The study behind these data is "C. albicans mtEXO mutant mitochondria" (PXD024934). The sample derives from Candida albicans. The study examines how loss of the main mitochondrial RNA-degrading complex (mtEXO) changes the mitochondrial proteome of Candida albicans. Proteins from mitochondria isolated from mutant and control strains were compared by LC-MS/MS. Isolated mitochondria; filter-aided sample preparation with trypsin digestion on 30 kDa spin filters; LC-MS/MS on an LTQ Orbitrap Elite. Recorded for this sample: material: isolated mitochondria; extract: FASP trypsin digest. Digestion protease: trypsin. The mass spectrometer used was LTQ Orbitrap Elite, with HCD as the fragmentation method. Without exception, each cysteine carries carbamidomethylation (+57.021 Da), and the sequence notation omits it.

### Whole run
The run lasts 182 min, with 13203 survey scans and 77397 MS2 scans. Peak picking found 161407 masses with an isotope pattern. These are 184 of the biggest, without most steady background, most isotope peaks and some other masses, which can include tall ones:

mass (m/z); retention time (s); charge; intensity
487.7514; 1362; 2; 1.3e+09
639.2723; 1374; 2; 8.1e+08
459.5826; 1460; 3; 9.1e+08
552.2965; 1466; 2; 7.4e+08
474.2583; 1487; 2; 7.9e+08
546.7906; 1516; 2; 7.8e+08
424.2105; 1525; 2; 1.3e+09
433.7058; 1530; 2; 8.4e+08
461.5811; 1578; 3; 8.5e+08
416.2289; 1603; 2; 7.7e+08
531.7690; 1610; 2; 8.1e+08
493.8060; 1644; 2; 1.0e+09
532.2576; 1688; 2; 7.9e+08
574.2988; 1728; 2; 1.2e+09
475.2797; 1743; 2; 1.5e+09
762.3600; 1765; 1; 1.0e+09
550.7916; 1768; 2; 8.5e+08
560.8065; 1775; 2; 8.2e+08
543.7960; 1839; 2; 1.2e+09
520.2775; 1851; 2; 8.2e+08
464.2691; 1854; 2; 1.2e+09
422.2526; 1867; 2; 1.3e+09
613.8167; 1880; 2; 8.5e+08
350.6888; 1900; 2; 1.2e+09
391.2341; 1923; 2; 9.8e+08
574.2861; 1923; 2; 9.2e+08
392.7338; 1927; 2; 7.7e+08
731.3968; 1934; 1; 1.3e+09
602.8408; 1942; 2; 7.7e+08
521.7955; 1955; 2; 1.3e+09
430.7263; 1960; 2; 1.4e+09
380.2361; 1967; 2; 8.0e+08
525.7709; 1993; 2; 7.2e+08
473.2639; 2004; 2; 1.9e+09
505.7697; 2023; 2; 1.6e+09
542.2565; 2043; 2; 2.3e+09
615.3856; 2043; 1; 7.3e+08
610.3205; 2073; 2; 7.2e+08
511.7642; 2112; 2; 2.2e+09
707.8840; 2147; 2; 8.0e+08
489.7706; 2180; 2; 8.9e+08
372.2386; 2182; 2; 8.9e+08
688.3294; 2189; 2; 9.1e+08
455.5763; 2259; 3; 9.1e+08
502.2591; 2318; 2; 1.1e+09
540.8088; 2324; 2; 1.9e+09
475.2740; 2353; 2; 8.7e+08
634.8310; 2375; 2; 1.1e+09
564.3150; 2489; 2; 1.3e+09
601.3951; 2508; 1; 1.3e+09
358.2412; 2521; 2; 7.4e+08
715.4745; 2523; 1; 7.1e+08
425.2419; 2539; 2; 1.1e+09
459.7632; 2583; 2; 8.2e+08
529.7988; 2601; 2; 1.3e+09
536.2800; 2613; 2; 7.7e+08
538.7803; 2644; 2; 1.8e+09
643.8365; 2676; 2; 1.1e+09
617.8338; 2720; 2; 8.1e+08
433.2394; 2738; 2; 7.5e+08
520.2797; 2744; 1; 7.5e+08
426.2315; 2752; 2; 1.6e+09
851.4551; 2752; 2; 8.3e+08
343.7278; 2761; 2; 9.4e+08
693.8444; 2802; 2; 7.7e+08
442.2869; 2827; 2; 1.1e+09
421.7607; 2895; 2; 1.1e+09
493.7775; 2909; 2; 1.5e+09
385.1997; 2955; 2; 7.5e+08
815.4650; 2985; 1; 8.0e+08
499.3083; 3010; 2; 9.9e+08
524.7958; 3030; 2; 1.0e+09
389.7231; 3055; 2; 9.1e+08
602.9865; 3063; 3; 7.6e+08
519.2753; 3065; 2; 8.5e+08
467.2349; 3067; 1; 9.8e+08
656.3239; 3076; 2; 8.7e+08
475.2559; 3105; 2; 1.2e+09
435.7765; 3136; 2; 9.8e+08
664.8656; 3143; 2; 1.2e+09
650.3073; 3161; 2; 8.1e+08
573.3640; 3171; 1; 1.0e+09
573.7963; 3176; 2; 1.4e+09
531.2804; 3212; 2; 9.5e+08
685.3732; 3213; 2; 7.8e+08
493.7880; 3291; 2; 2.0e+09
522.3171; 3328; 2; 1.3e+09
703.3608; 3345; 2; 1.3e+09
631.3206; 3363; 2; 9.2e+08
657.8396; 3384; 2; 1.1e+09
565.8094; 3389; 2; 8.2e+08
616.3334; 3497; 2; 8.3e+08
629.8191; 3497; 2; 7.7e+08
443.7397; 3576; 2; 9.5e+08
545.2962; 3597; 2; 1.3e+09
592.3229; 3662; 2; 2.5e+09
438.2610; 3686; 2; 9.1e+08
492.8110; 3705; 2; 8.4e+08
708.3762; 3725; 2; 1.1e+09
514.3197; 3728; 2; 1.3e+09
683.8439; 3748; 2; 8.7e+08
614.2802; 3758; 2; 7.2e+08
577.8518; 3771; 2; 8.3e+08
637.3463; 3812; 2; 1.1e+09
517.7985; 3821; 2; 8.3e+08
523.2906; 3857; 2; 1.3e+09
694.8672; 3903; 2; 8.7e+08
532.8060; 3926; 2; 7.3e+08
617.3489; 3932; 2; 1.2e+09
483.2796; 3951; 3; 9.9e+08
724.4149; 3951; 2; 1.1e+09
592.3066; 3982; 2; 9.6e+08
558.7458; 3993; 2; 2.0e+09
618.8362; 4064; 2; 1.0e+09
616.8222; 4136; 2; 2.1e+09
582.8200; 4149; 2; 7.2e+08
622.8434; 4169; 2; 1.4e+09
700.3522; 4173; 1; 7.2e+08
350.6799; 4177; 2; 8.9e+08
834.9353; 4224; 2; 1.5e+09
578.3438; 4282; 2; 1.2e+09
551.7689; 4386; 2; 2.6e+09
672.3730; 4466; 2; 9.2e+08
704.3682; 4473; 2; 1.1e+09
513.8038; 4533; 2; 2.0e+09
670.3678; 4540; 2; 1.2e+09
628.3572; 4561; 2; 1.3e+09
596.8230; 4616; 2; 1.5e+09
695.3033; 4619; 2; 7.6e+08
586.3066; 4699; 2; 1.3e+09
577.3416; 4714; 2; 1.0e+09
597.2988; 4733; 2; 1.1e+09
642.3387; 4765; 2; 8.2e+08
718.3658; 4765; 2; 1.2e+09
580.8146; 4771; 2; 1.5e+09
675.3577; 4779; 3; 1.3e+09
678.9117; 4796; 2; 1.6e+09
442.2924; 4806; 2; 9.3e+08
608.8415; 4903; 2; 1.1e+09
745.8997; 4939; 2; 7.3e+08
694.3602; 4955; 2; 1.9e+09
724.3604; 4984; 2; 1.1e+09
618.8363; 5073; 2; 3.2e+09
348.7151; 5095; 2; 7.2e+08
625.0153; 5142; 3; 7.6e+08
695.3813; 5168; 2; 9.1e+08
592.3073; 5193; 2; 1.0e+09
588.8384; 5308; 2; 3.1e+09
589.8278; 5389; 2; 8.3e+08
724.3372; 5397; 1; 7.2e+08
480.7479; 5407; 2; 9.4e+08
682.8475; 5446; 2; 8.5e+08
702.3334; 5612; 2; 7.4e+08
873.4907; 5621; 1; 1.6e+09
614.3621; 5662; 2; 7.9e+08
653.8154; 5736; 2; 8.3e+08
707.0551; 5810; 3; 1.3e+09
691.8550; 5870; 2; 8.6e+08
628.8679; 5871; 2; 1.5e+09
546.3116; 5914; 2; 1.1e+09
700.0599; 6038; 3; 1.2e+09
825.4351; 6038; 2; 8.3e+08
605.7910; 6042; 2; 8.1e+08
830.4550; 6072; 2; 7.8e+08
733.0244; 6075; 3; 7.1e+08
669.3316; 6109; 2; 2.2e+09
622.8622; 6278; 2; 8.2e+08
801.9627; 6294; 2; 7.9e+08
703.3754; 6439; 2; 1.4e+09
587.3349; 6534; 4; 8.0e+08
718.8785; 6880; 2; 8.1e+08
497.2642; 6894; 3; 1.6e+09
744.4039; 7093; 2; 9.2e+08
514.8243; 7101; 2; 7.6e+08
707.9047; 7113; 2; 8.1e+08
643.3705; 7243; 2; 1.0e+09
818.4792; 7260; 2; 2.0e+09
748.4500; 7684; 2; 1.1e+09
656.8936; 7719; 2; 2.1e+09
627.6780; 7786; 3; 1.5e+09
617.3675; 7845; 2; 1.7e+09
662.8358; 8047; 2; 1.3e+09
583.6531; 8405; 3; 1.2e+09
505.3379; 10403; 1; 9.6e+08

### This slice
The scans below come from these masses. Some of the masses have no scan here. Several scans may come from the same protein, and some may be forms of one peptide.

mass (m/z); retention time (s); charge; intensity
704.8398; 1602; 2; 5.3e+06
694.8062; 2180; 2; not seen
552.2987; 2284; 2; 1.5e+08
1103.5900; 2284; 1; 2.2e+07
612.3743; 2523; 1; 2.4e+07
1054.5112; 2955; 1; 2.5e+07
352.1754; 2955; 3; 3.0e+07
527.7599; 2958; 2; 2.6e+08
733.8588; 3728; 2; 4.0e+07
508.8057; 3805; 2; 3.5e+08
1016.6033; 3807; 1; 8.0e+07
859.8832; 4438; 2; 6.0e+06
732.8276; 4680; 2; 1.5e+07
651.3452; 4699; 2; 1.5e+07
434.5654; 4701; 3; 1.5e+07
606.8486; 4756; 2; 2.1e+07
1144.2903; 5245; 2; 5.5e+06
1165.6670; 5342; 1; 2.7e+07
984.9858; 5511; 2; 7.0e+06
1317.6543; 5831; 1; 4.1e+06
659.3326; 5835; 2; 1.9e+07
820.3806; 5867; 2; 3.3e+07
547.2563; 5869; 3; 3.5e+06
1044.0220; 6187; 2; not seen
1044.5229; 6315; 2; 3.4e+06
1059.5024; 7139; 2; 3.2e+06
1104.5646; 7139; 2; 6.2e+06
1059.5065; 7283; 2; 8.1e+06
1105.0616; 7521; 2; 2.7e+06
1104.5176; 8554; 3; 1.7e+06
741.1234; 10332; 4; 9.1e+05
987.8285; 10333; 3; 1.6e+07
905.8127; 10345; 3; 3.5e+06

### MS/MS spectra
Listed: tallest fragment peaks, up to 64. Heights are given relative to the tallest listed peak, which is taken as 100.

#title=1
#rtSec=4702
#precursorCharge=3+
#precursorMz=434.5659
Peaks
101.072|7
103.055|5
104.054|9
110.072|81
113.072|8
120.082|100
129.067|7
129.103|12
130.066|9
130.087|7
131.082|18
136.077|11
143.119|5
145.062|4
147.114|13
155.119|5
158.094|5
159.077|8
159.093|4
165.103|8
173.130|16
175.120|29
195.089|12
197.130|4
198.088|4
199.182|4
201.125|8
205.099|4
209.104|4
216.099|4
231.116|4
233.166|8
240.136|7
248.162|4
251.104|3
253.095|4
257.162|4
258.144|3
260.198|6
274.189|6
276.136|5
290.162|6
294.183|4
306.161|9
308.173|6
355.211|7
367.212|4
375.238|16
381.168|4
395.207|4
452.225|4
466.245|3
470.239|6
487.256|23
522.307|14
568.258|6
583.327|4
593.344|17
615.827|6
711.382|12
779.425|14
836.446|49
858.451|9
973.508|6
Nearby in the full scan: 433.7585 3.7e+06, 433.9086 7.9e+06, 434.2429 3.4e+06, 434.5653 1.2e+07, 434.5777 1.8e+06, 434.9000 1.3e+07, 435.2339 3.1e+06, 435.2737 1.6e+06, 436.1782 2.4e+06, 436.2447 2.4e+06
Top candidate: ASGLHGWAFTVR (almost certain)
From: Elongation factor 2 (EFT2, Q5A0M4)
Identified fragments:
120.082	imm F
110.072	imm H
836.446	y7
175.120	y1
487.256	y8^2
131.082	a2
593.344	y5
173.130	int. TV-28
375.238	y3
779.425	y6
522.307	y4
195.089	int. HG
201.125	int. TV
159.077	b2
240.136	int. SGL-18
973.508	y8
308.173	int. GLH
615.827	y11^2
274.189	y2
158.094	y1-17
159.093	imm W
145.062	int. SG
198.088	b3-18
395.207	int. SGLH
381.168	int. HGW
216.099	b3
257.162	y2-17
466.245	b5
258.144	int. SGL

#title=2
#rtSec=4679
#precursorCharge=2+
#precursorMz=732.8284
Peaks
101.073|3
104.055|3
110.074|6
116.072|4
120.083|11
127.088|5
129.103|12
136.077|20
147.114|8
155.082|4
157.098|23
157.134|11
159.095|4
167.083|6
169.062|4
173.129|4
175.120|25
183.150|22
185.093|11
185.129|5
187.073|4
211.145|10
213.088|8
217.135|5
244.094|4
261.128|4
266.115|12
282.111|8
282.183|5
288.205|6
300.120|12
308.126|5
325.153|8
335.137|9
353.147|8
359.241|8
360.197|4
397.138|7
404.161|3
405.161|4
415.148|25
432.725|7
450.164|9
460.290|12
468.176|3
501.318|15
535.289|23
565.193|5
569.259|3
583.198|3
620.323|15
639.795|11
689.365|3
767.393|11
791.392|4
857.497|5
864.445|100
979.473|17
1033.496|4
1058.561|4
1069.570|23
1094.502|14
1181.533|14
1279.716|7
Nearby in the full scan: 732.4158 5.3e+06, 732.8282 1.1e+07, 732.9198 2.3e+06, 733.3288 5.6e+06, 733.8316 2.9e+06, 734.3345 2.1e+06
Top candidate: EGPSDDPFCTAIR (almost certain)
From: Elongation factor 2 (EFT2, Q5A0M4)
Identified fragments:
864.445	y7
415.148	int. PSDD
175.120	y1
157.098	int. PS-28
979.473	y8
620.323	y5
1094.502	y9
1181.533	y10
460.290	y4
300.120	int. PSD
266.115	b3-18
157.134	int. AI-28
185.093	int. PS
767.393	y6
120.083	imm F
639.795	y11^2
359.241	y3
213.088	int. DP
353.147	b4-18
282.111	int. PSD-18
432.725	y7^2
288.205	y2
167.083	int. PS-18
185.129	int. AI
127.088	int. GP-28
405.161	int. PFC
169.062	b2-18
155.082	int. GP
187.073	b2
468.176	b5-18
583.198	b6-18

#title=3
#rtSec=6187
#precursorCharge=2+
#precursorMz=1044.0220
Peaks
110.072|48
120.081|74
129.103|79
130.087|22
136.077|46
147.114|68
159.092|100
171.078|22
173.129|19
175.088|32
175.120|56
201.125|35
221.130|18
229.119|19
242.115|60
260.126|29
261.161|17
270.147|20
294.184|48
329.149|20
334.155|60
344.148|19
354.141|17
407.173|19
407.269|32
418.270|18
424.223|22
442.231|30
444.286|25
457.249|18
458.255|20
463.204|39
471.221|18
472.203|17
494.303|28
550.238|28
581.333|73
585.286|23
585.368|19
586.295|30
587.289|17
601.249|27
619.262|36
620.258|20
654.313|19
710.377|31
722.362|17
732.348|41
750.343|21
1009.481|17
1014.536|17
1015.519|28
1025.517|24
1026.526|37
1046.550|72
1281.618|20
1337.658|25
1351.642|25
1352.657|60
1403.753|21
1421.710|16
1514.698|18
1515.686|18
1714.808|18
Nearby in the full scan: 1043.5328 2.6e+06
Top candidate: STAISLYASMTDEDVKDIK (highly likely)
From: Elongation factor 2 (EFT2, Q5A0M4)
Identified fragments:
129.103	y1-18
147.114	y1
242.115	b3-18
136.077	imm Y
442.231	b5-18
260.126	b3
1351.642	y12
1025.517	b10
130.087	y1-17
171.078	b2-18
585.368	y5-17
1714.808	y15
1514.698	y13

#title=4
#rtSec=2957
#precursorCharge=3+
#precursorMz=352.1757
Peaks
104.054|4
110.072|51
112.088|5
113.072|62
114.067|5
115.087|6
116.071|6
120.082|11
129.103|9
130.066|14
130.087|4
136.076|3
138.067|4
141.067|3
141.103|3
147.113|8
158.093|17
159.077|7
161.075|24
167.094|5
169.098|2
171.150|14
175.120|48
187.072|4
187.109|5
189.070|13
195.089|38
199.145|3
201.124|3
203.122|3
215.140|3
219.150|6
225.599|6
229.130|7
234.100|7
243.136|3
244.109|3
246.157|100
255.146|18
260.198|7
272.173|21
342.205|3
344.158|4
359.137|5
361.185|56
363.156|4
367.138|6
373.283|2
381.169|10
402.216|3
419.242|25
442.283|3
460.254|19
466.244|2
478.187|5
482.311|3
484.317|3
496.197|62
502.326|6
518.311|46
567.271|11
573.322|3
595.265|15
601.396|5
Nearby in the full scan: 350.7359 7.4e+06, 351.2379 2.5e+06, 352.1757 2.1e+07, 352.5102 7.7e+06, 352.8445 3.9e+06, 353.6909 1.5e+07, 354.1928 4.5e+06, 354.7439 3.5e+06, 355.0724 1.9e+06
Top candidate: HGWDVVDAR (almost certain)
From: Elongation factor 2 (EFT2, Q5A0M4)
Identified fragments:
246.157	y2
496.197	b4
361.185	y3
110.072	imm H
175.120	y1
195.089	b2
460.254	y4
158.093	y1-17
595.265	b5
171.150	int. VV-28
567.271	a5
381.169	b3
159.077	int. DA-28
229.130	y2-17
478.187	b4-18
359.137	int. GWD
167.094	a2
112.088	imm R-17
344.158	y3-17
187.072	int. DA
363.156	b3-18
244.109	int. GW
199.145	int. VV

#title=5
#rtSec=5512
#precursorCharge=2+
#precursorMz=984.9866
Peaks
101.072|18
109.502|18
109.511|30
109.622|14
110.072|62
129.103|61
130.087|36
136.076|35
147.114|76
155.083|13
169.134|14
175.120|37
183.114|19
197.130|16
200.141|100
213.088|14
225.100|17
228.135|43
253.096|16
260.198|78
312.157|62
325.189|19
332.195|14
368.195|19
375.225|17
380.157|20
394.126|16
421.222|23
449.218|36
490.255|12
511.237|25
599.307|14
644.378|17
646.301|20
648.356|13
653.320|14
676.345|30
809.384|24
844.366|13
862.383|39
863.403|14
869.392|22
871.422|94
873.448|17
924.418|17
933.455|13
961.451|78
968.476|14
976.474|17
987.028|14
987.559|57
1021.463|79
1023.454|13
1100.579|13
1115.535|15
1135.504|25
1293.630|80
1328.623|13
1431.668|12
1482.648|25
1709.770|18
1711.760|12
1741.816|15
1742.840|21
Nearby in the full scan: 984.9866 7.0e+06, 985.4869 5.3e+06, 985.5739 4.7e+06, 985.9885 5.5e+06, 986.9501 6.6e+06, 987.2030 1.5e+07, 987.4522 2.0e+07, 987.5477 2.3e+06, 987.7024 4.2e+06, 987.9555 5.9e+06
Top candidate: NLPVDHPDLVSEYDDIK (almost certain)
From: Hgt12p (HGT12, A0A1D8PQJ5)
Identified fragments:
200.141	a2
871.422	y15^2
1293.630	y11
260.198	y2
147.114	y1
312.157	int. PVD
110.072	imm H
129.103	y1-18
228.135	b2
449.218	int. PVDH
130.087	y1-17
136.076	imm Y
676.345	b6
869.392	y7
325.189	b3
1709.770	b15
976.474	parent-17^2
225.100	int. DH-28
375.225	y3
394.126	int. YDD
253.096	int. DH
197.130	int. PV
213.088	int. PD
169.134	int. PV-28
653.320	y5
1100.579	b10
490.255	y4

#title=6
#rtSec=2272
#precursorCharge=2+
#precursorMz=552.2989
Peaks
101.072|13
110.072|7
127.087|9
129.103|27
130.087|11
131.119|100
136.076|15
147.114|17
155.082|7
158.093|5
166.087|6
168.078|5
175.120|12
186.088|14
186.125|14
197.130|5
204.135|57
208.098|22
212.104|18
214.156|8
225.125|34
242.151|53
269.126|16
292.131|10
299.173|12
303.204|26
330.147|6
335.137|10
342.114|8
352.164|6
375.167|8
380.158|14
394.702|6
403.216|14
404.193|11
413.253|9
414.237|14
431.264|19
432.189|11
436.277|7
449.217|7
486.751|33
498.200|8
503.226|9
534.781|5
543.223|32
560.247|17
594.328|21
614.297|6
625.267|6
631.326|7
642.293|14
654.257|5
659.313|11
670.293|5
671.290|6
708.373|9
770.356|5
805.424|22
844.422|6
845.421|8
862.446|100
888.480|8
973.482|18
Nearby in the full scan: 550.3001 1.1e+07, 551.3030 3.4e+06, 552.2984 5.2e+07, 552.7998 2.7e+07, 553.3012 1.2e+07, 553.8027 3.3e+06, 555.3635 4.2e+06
Top candidate: IQGPNYQVGK (almost certain)
From: Elongation factor 2 (EFT2, Q5A0M4)
Identified fragments:
862.446	y8
204.135	y2
242.151	b2
225.125	b2-17
129.103	y1-18
303.204	y3
805.424	y7
594.328	y5
431.264	y4
973.482	y9-17
212.104	int. PN
147.114	y1
269.126	int. GPN
136.076	imm Y
414.237	y4-17
403.216	y7^2
186.125	y2-18
186.088	int. QG
101.072	imm Q
299.173	b3
432.189	int. GPNY
130.087	y1-17
292.131	int. YQ
708.373	y6
127.087	int. GP-28
503.226	int. PNYQ
413.253	y4-18
375.167	int. PNY
845.421	y8-17
214.156	a2
155.082	int. GP
394.702	y7-17^2
158.093	int. QG-28

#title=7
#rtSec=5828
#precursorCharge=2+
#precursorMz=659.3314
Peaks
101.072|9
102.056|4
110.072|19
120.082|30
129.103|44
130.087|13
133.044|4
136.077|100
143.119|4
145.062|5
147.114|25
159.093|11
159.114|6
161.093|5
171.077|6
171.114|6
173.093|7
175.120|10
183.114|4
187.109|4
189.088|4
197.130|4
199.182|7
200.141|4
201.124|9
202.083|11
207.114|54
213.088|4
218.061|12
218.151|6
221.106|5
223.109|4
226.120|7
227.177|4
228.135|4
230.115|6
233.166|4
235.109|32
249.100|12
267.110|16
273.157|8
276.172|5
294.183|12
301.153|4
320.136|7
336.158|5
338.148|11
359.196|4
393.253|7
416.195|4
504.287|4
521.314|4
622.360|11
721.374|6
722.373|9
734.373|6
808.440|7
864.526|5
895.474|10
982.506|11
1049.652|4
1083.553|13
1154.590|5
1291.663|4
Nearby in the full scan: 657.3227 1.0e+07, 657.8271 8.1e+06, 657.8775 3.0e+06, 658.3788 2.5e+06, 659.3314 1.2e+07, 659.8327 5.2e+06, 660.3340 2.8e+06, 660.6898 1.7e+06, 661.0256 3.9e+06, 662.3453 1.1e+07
Top candidate: YATSSWTQVFK (almost certain)
From: Hgt12p (HGT12, A0A1D8PQJ5)
Identified fragments:
136.077	imm Y
207.114	a2
129.103	y1-18
235.109	b2
120.082	imm F
147.114	y1
1083.553	y9
130.087	y1-17
294.183	y2
159.093	imm W
622.360	y5
982.506	y8
895.474	y7
101.072	imm Q
808.440	y6
173.093	int. AT
393.253	y3
171.077	int. TS-18
230.115	int. TQ
276.172	y2-18
161.093	int. TS-28
1154.590	y10
336.158	b3
189.088	int. TS
521.314	y4
228.135	int. QV
416.195	int. WTQ
504.287	y4-17
200.141	int. QV-28

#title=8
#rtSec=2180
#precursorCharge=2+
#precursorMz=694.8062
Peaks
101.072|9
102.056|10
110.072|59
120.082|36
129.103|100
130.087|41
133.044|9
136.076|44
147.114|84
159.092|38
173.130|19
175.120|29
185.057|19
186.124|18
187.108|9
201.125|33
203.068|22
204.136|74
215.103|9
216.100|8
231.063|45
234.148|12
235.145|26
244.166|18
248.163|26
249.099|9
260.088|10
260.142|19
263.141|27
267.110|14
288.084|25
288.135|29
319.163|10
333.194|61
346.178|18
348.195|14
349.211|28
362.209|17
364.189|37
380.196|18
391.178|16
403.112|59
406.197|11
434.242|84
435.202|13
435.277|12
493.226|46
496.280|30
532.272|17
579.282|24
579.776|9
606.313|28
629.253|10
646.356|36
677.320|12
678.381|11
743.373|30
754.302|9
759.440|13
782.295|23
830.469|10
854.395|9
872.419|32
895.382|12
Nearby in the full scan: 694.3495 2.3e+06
Top candidate: DDGDIEHISSDGK at M+1 (almost certain)
From: Hgt12p (HGT12, A0A1D8PQJ5)
Identified fragments:
129.103	y1-18
147.114	y1
204.136	y2
110.072	imm H
403.112	b4
493.226	y5
231.063	b2
130.087	y1-17
872.419	y8
743.373	y7
606.313	y6
288.084	b3
579.282	y11^2
782.295	b7
203.068	a2
186.124	y2-18
380.196	int. IEH
895.382	b8
406.197	y4
102.056	imm E
260.088	a3
319.163	y3
754.302	a7
187.108	y2-17

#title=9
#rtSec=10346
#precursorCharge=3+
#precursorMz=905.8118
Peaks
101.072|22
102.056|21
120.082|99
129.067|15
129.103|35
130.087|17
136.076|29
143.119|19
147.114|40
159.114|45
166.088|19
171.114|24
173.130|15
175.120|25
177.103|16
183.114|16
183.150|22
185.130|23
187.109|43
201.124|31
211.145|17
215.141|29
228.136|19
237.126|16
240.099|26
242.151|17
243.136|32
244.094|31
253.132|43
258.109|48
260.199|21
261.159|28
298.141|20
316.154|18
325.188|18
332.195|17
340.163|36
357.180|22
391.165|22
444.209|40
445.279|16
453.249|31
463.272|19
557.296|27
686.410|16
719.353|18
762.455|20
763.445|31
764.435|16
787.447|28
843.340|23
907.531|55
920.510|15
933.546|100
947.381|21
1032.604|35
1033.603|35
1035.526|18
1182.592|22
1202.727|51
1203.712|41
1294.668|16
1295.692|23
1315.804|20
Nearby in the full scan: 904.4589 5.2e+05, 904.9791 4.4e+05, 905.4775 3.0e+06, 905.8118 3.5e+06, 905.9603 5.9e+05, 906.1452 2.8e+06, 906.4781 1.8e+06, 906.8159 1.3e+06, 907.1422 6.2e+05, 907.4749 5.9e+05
Top candidate: SVEQIDDCPAGNIIGLVGIDQFLLK at M+1 (highly likely)
From: Elongation factor 2 (EFT2, Q5A0M4)
Identified fragments:
933.546	y8
120.082	imm F
1202.727	y11
159.114	a2
187.109	b2
147.114	y1
444.209	b4
340.163	int. PAGN
129.103	y1-18
1033.603	y9 13C
1032.604	y9
763.445	y6
453.249	int. PAGNI
557.296	b5
391.165	int. DQF
357.180	int. VEQ
101.072	imm Q
102.056	imm E
260.199	y2
947.381	b8
298.141	b3-18
1315.804	y12
316.154	b3
130.087	y1-17

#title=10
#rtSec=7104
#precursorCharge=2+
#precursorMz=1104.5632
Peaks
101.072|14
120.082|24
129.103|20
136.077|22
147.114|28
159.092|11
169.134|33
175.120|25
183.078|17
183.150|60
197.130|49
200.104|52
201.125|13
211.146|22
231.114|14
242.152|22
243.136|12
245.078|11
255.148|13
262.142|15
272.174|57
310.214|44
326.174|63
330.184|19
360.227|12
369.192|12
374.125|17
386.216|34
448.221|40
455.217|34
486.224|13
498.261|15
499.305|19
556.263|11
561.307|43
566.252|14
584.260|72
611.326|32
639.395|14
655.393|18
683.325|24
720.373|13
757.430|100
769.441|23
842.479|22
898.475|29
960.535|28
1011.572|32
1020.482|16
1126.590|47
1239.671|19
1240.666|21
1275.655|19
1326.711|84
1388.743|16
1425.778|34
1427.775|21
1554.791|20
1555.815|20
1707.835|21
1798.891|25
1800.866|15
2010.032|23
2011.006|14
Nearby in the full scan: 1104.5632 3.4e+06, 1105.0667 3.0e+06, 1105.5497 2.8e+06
Top candidate: AQPIDEEVSLDIENGVINPR (almost certain)
From: Elongation factor 2 (EFT2, Q5A0M4)
Identified fragments:
1326.711	y12
584.260	int. PIDEE
326.174	int. PID
272.174	y2
200.104	b2
1126.590	y10
455.217	int. PIDE
1425.778	y13
386.216	y3
1011.572	y9
898.475	y8
1798.891	y16
175.120	y1
683.325	int. PIDEEV
769.441	y7
1240.666	y11 13C
1239.671	y11
499.305	y4
655.393	y6
374.125	int. DEE
183.078	b2-17
101.072	imm Q
255.148	y2-17
369.192	y3-17

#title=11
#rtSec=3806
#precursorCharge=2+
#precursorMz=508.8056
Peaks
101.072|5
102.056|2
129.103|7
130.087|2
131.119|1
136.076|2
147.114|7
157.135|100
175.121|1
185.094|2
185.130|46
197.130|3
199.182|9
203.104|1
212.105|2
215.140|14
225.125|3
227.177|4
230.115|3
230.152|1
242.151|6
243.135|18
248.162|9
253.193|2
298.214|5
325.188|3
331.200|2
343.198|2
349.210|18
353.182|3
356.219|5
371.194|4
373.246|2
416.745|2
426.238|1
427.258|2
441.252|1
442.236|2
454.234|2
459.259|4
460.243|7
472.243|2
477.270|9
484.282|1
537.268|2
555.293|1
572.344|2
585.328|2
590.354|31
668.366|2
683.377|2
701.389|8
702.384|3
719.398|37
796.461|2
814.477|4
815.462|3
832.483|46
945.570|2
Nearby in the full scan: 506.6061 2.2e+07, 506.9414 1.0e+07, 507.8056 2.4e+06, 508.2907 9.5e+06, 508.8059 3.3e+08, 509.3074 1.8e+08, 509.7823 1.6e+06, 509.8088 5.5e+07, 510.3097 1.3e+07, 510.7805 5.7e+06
Top candidate: ALLELQTTK (almost certain)
From: Elongation factor 2 (EFT2, Q5A0M4)
Identified fragments:
157.135	a2
185.130	b2
832.483	y7
719.398	y6
590.354	y5
349.210	y3
243.135	int. LE
215.140	int. LE-28
248.162	y2
477.270	y4
199.182	int. LL-28
701.389	y6-18
460.243	y4-17
129.103	y1-18
147.114	y1
242.151	int. LQ
298.214	b3
101.072	imm Q
356.219	int. LLE
814.477	y7-18
459.259	y4-18
371.194	int. ELQ
227.177	int. LL
353.182	int. ELQ-18
230.115	int. QT
225.125	int. LE-18
325.188	int. LQT-18
815.462	y7-17
343.198	int. LQT
130.087	y1-17
472.243	int. ELQT
416.745	y7^2
185.094	int. TT-18
331.200	y3-18
945.570	y8
572.344	y5-18
427.258	b4
102.056	imm E
212.105	int. QT-18
230.152	y2-18
484.282	int. LELQ
203.104	int. TT

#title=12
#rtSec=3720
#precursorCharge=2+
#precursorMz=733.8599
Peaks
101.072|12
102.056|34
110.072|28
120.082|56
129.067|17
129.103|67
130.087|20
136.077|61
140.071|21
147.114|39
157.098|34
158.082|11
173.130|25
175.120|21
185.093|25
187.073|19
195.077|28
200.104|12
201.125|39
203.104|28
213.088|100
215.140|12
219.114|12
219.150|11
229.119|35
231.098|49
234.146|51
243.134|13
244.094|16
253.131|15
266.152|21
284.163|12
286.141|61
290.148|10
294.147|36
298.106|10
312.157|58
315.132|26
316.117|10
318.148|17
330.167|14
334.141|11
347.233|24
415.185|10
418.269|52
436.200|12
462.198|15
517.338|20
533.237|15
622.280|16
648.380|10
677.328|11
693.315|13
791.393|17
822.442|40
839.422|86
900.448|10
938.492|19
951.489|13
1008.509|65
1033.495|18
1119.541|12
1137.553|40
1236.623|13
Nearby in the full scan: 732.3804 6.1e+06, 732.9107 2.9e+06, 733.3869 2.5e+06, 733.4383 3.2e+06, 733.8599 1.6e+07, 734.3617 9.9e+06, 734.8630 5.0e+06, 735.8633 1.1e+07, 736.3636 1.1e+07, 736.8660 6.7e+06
Top candidate: ETVEGESSMVALSK (almost certain)
From: Elongation factor 2 (EFT2, Q5A0M4)
Identified fragments:
213.088	b2-18
129.103	y1-18
1008.509	y10
286.141	int. VEG
312.157	b3-18
418.269	y4
234.146	y2
231.098	b2
1137.553	y11
822.442	y8
147.114	y1
102.056	a1
203.104	a2
347.233	y3
130.087	y1-17
517.338	y5
318.148	int. SMV
330.167	b3
951.489	y9
1236.623	y12
1119.541	y11-18
298.106	int. EGE-18
415.185	int. VEGE
316.117	int. EGE
648.380	y6

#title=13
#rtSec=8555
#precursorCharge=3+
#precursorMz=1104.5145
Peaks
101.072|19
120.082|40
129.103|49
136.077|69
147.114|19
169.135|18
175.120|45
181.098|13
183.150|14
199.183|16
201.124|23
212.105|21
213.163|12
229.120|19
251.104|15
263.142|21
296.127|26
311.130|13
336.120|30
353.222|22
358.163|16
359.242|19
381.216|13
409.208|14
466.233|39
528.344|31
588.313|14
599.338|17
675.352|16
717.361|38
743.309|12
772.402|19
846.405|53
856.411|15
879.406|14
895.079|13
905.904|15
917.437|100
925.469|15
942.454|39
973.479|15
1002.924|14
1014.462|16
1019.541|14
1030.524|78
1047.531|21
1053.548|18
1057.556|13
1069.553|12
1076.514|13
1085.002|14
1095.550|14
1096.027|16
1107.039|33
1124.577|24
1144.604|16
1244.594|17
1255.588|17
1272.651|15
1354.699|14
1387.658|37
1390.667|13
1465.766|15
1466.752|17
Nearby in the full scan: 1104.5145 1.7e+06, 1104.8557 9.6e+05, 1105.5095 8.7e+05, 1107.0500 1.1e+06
Top candidate: EKLDLDNNPN[Deamidated]TYDYDIDELIAEENDLAR (more likely than not); else EKLDLDNNPNTYDYDIDELIAEENDLAR at M+1 (less likely)
From: Uncharacterized protein (CAALFM_C404350WA, Q59PA4)
Identified fragments (first sequence):
917.437	y8
1030.524	y9
136.077	imm Y
846.405	y7
175.120	y1
942.454	b8
717.361	y6
353.222	b3-18
359.242	y3
1255.588	b11
599.338	b5
358.163	int. IDE
1272.651	y11
588.313	y5

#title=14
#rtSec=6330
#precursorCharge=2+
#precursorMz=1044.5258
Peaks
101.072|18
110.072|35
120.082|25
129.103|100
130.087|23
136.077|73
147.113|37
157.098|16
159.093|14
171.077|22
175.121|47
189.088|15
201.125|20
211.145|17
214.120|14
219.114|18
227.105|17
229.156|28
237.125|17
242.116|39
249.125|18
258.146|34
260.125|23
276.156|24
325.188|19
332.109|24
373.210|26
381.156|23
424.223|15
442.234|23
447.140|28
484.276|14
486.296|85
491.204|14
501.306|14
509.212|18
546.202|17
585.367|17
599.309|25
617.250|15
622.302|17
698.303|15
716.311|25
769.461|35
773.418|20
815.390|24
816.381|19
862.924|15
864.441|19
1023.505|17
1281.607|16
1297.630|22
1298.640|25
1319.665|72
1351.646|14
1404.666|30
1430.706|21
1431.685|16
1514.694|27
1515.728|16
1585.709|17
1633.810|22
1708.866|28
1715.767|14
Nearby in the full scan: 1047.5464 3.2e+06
Top candidate: ENHQLFTNYIQDVPIEK (more likely than not)
Identified fragments:
129.103	y1-18
486.296	y4
136.077	imm Y
1319.665	y11
147.113	y1
110.072	imm H
258.146	y2-18
120.082	imm F
276.156	y2
381.156	b3
130.087	y1-17
101.072	imm Q
509.212	b4
1585.709	b13-17
585.367	y5
622.302	b5
491.204	b4-18

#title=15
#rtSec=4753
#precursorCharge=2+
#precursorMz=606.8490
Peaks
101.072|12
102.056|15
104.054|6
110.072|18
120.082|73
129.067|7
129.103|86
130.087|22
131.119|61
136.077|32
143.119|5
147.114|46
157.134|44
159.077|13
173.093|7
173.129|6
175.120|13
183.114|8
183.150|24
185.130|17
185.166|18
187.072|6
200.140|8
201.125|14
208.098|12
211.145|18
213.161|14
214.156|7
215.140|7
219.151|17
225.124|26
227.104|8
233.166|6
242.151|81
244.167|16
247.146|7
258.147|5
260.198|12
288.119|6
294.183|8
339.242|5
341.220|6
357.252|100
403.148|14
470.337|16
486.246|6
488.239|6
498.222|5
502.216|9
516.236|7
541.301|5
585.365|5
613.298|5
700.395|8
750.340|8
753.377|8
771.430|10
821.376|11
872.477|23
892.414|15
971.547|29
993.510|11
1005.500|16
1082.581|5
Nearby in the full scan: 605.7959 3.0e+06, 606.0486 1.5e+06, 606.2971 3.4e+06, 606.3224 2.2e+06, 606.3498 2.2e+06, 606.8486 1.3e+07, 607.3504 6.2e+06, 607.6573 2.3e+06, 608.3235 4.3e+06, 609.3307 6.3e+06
Top candidate: LQVTADDIPLK (almost certain)
From: Uncharacterized protein (CAALFM_C404350WA, Q59PA4)
Identified fragments:
357.252	y3
129.103	y1-18
242.151	b2
147.114	y1
971.547	y9
225.124	b2-17
872.477	y8
130.087	y1-17
470.337	y4
403.148	int. TADD
260.198	y2
101.072	imm Q
771.430	y7
700.395	y6
214.156	a2
341.220	b3
288.119	int. TAD
585.365	y5
541.301	y10-18^2
1082.581	y10-17
339.242	y3-18

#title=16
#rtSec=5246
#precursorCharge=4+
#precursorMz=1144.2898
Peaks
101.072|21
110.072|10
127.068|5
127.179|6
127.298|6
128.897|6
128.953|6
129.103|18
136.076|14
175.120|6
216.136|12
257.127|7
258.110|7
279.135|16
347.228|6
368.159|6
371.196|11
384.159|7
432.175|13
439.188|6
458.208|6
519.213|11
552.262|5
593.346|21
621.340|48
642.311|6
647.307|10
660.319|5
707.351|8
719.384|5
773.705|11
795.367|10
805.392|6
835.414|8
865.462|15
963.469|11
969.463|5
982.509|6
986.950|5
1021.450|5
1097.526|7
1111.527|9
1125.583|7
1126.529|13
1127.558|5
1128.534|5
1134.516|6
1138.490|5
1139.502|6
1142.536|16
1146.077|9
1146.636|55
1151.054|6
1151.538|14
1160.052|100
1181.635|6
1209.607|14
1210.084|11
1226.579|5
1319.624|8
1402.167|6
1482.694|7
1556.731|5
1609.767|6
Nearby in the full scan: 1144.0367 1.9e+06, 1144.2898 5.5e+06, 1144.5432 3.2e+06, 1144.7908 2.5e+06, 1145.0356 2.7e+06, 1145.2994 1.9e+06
Top candidate: SSQESKPPQQQQQQYYGYVPPDEIQDLDDQANQQHQSLK at M+1 (highly likely)
From: Uncharacterized protein (CAALFM_C404350WA, Q59PA4)
Identified fragments:
1160.052	y20^2
101.072	imm Q
129.103	y1-18
136.076	imm Y
1209.607	y21^2
1151.538	y20-17^2
432.175	b4
371.196	int. EIQ
773.705	y20^3
519.213	b5
647.307	b6
110.072	imm H
1111.527	y19^2
707.351	int. PPQQQQ
1319.624	y23^2
1482.694	y25^2
384.159	int. YYG
1097.526	b10
1151.054	y20-18^2
805.392	b14^2
347.228	y3
1609.767	b14
439.188	int. PPDE
982.509	y8
969.463	b9

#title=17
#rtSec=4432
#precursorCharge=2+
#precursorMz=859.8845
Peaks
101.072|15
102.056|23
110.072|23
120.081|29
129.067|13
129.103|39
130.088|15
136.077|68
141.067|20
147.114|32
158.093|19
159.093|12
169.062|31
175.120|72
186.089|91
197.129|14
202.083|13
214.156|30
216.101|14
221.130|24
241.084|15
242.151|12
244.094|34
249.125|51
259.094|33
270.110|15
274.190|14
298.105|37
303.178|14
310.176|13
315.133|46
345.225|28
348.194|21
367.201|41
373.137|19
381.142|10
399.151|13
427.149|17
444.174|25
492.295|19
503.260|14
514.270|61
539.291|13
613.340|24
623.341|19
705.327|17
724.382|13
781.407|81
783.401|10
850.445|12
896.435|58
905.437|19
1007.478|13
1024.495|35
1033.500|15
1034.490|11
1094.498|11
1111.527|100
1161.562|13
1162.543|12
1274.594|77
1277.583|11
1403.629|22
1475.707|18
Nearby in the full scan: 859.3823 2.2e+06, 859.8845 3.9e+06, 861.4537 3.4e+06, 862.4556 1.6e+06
Top candidate: not identified

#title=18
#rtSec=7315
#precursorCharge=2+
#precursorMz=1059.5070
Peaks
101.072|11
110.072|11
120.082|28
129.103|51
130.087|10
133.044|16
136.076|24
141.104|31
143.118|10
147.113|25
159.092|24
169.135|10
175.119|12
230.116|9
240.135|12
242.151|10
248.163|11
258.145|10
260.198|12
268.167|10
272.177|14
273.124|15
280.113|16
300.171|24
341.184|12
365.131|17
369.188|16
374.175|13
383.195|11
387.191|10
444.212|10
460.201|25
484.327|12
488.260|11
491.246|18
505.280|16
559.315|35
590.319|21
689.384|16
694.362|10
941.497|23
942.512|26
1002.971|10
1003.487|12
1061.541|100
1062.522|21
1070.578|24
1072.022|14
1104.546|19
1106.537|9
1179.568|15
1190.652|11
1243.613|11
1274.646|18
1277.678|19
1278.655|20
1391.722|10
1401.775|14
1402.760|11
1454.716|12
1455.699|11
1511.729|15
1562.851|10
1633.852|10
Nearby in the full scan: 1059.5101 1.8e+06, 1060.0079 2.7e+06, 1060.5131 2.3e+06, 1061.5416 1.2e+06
Top candidate: IWCFGPDGN[Deamidated]GPNLVVDQTK (highly likely)
From: Elongation factor 2 (EFT2, Q5A0M4)
Identified fragments:
129.103	y1-18
120.082	imm F
147.113	y1
460.201	b3
1070.578	y10
300.171	b2
159.092	imm W
590.319	y5
491.246	y4
365.131	int. CFG
689.384	y6
133.044	imm C(cam)
1511.729	y15
272.177	a2
1454.716	y14
101.072	imm Q
248.163	y2
1002.971	y18^2
130.087	y1-17
444.212	int. VDQT

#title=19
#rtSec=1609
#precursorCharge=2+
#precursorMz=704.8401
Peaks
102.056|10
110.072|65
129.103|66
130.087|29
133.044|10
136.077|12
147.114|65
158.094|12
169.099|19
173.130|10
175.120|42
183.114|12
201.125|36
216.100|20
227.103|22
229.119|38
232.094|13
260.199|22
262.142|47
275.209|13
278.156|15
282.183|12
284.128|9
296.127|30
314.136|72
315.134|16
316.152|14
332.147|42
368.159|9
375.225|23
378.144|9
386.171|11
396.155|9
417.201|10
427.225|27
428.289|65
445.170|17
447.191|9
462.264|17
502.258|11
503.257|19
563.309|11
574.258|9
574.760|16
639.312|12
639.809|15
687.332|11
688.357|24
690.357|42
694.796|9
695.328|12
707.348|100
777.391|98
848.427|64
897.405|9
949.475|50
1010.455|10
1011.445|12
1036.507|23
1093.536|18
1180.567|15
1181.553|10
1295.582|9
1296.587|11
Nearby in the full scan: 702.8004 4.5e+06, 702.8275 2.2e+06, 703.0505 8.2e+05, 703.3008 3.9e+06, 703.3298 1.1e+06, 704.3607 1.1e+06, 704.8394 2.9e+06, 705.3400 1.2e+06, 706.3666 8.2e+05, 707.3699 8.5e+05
Top candidate: LDSGSTASGNSSGLR (almost certain)
From: Uncharacterized protein (CAALFM_C404350WA, Q59PA4)
Identified fragments:
777.391	y8
848.427	y9
949.475	y10
690.357	y7
175.120	y1
229.119	b2
201.125	a2
1036.507	y11
216.100	int. ASG
1093.536	y12
1180.567	y13
316.152	b3
232.094	int. SGS
158.094	y1-17
1296.587	y14 13C
1295.582	y14

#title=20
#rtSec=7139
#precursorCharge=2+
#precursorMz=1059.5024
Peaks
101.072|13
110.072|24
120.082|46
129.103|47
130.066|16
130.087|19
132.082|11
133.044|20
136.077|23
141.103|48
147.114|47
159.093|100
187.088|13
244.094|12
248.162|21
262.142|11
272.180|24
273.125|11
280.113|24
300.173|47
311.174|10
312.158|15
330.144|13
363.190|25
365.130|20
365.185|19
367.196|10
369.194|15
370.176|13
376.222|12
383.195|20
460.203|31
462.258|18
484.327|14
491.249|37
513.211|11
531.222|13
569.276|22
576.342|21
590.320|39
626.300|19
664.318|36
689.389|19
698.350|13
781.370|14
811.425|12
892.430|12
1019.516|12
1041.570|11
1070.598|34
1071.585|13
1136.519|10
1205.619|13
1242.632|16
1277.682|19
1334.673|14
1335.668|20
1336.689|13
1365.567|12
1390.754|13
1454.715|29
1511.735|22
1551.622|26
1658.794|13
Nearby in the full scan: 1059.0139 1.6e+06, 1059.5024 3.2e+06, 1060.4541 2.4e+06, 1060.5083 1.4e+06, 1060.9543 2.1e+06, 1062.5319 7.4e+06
Same precursor as scan 18, but 3 min earlier. Recurring here: that scan's y1, y2, y4, y5, y6, y10, y14 and y15.
Top candidate: IWCFGPDGN[Deamidated]GPNLVVDQTK (highly likely); else IWCFGPDGNGPN[Deamidated]LVVDQTK (less likely)
From: Elongation factor 2 (EFT2, Q5A0M4)
Identified fragments (first sequence):
159.093	imm W
300.173	b2
129.103	y1-18
147.114	y1
120.082	imm F
590.320	y5
491.249	y4
1070.598	y10
460.203	b3
1454.715	y14
272.180	a2
1511.735	y15
248.162	y2
133.044	imm C(cam)
365.130	int. CFG
130.087	y1-17
689.389	y6
1242.632	y12
1658.794	y16
101.072	imm Q
376.222	y3
244.094	int. DQ

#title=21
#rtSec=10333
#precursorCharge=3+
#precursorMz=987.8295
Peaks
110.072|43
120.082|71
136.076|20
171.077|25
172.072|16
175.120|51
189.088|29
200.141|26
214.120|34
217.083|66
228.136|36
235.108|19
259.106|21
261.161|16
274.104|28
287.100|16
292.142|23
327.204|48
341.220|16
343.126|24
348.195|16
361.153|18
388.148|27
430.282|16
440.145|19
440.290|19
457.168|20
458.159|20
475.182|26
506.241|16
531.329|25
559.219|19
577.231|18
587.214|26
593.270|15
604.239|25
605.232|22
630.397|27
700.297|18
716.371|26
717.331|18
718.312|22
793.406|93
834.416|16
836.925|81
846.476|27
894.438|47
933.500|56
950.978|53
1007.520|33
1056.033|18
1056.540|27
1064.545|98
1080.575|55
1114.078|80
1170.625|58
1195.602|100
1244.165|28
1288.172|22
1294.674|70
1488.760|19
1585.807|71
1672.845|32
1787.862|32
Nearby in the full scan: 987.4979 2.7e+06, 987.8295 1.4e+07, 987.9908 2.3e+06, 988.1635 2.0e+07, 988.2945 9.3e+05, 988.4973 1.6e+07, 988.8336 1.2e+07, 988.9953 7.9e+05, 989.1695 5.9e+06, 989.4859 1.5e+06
Top candidate: TDGNSFLVNLIDSPGHVDFSSEVTAALR (almost certain)
From: Elongation factor 2 (EFT2, Q5A0M4)
Identified fragments:
1195.602	y11
1064.545	y20^2
793.406	y15^2
836.925	y16^2
1114.078	y21^2
1585.807	y15
120.082	imm F
1294.674	y12
217.083	b2
1170.625	y22^2
933.500	y9
1080.575	y10
950.978	y18^2
175.120	y1
327.204	int. LVN
894.438	y17^2
110.072	imm H
228.136	int. NL
214.120	int. VN
1007.520	y19^2
1787.862	y17
1672.845	y16
189.088	a2
274.104	b3
1244.165	y23^2
846.476	y8
388.148	b4
630.397	y6
1056.540	y20-17^2 13C
716.371	y13^2
200.141	int. NL-28
475.182	b5
604.239	b6-18
531.329	y5
292.142	int. PGH
718.312	b7-17
259.106	int. GNS
458.159	b5-17
457.168	b5-18
235.108	int. SF
440.290	int. LVNL
1488.760	y14
1056.033	y20-17^2
717.331	b7-18
172.072	int. GN
506.241	int. PGHVD
341.220	int. NLI
834.416	b16^2
287.100	int. DGN
261.161	int. FL
348.195	int. SFL
430.282	y4

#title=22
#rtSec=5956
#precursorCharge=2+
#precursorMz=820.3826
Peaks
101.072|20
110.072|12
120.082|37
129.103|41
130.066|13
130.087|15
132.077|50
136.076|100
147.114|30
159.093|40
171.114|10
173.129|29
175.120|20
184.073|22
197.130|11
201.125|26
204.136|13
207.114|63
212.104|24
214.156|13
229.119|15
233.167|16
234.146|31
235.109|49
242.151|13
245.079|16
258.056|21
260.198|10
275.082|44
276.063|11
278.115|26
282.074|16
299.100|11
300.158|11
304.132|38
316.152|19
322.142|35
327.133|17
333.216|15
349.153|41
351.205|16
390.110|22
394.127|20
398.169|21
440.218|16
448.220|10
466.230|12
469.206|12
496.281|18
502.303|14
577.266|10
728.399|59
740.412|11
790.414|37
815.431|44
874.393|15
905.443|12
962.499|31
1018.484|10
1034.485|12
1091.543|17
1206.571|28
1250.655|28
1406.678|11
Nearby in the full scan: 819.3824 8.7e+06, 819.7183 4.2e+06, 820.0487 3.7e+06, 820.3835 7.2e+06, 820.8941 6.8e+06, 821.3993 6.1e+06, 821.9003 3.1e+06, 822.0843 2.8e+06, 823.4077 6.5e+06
Top candidate: NCDPNADLMLYVSK (almost certain)
From: Elongation factor 2 (EFT2, Q5A0M4)
Identified fragments:
136.076	imm Y
275.082	b2
129.103	y1-18
234.146	y2
147.114	y1
1250.655	y11
390.110	b3
398.169	int. DPNA
258.056	b2-17
496.281	y4
327.133	int. DPN
130.087	y1-17
333.216	y3
300.158	int. ADL
740.412	y6
Probably mixed in: AYSLDEFSPENQLK/2 at m/z 820.90, with b2 235.109, y2 260.198, b3 322.142, y4 502.303, y6 728.399, y7 815.431, y8 962.499, y9 1091.543, y10 1206.571

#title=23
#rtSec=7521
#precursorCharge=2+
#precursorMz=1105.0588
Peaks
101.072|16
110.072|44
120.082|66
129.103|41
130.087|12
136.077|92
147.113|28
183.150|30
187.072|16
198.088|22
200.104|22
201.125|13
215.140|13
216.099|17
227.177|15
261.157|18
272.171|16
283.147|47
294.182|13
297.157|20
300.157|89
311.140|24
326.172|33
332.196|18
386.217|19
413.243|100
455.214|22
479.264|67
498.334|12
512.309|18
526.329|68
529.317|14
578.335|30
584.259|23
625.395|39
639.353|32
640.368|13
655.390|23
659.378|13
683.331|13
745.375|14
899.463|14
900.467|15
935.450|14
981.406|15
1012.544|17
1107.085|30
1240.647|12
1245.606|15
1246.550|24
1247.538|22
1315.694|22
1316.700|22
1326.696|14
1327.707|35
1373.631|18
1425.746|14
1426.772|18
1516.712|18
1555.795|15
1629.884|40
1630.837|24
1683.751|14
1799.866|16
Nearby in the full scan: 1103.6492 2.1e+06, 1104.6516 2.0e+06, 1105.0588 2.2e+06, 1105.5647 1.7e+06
Relative to scan 10, the neutral mass is about 0.99 Da heavier. Recurring here: scan 10's b2, y2, y3 and y6. Shifted by that mass: scan 10's y8 to 899.463, y9 to 1012.544, y11 to 1240.647, y12 to 1327.707, y13 to 1426.772.
Top candidate: AQPIDEEVSLDIEN[Deamidated]GVINPR (highly likely)
From: Elongation factor 2 (EFT2, Q5A0M4)
Identified fragments:
1327.707	y12
655.390	y6
200.104	b2
297.157	b3
386.217	y3
1426.772	y13
1012.544	y9
1799.866	y16
272.171	y2
101.072	imm Q
900.467	y8 13C
1555.795	y14
899.463	y8
1240.647	y11

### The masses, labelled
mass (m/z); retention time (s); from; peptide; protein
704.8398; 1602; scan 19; LDSGSTASGNSSGLR; Uncharacterized protein (Q59PA4)
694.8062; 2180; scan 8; DDGDIEHISSDGK at M+1; HGT12
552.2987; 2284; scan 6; IQGPNYQVGK; EFT2
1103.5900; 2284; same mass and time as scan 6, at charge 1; IQGPNYQVGK; EFT2
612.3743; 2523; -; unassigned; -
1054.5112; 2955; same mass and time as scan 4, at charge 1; HGWDVVDAR; EFT2
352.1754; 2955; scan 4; HGWDVVDAR; EFT2
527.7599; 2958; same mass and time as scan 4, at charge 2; HGWDVVDAR; EFT2
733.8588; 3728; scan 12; ETVEGESSMVALSK; EFT2
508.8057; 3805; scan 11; ALLELQTTK; EFT2
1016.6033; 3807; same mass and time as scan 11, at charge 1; ALLELQTTK; EFT2
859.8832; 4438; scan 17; unassigned; -
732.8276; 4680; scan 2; EGPSDDPFCTAIR; EFT2
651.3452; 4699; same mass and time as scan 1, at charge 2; ASGLHGWAFTVR; EFT2
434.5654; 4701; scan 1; ASGLHGWAFTVR; EFT2
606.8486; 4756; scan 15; LQVTADDIPLK; Uncharacterized protein (Q59PA4)
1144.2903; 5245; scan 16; SSQESKPPQQQQQQYYGYVPPDEIQDLDDQANQQHQSLK at M+1; Uncharacterized protein (Q59PA4)
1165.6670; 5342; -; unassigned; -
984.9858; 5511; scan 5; NLPVDHPDLVSEYDDIK; HGT12
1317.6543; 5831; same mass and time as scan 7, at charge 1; YATSSWTQVFK; HGT12
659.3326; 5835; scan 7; YATSSWTQVFK; HGT12
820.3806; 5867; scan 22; NCDPNADLMLYVSK; EFT2
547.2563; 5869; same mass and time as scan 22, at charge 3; NCDPNADLMLYVSK; EFT2
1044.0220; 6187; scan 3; STAISLYASMTDEDVKDIK; EFT2
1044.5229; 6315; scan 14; ENHQLFTNYIQDVPIEK (uncertain); -
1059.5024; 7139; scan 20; IWCFGPDGN[Deamidated]GPNLVVDQTK (site uncertain); EFT2
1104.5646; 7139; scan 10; AQPIDEEVSLDIENGVINPR; EFT2
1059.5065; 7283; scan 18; IWCFGPDGN[Deamidated]GPNLVVDQTK; EFT2
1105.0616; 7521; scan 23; AQPIDEEVSLDIEN[Deamidated]GVINPR; EFT2
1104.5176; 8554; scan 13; EKLDLDNNPN[Deamidated]TYDYDIDELIAEENDLAR (uncertain); Uncharacterized protein (Q59PA4)
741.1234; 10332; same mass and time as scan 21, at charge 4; TDGNSFLVNLIDSPGHVDFSSEVTAALR; EFT2
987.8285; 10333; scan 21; TDGNSFLVNLIDSPGHVDFSSEVTAALR; EFT2
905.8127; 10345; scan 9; SVEQIDDCPAGNIIGLVGIDQFLLK at M+1; EFT2

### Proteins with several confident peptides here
- Scans 1, 2, 3, 4, 6, 9, 10, 11, 12, 18, 20, 21, 22 and 23: 12 peptides of Elongation factor 2 (EFT2, Q5A0M4). These scans cover residues 72-90, 93-120, 163-171, 212-223, 358-384, 413-422, 441-465, 565-578, 590-609, 623-631 and 633-651 of its 842 residues.
- Scans 5, 7 and 8: 3 peptides of Hgt12p (HGT12, A0A1D8PQJ5). These scans cover residues 238-254, 263-273 and 503-515 of its 526 residues.
- Scans 13, 15, 16 and 19: 4 peptides of Uncharacterized protein (CAALFM_C404350WA, Q59PA4). These scans cover residues 79-117, 127-137, 143-157 and 162-189 of its 210 residues.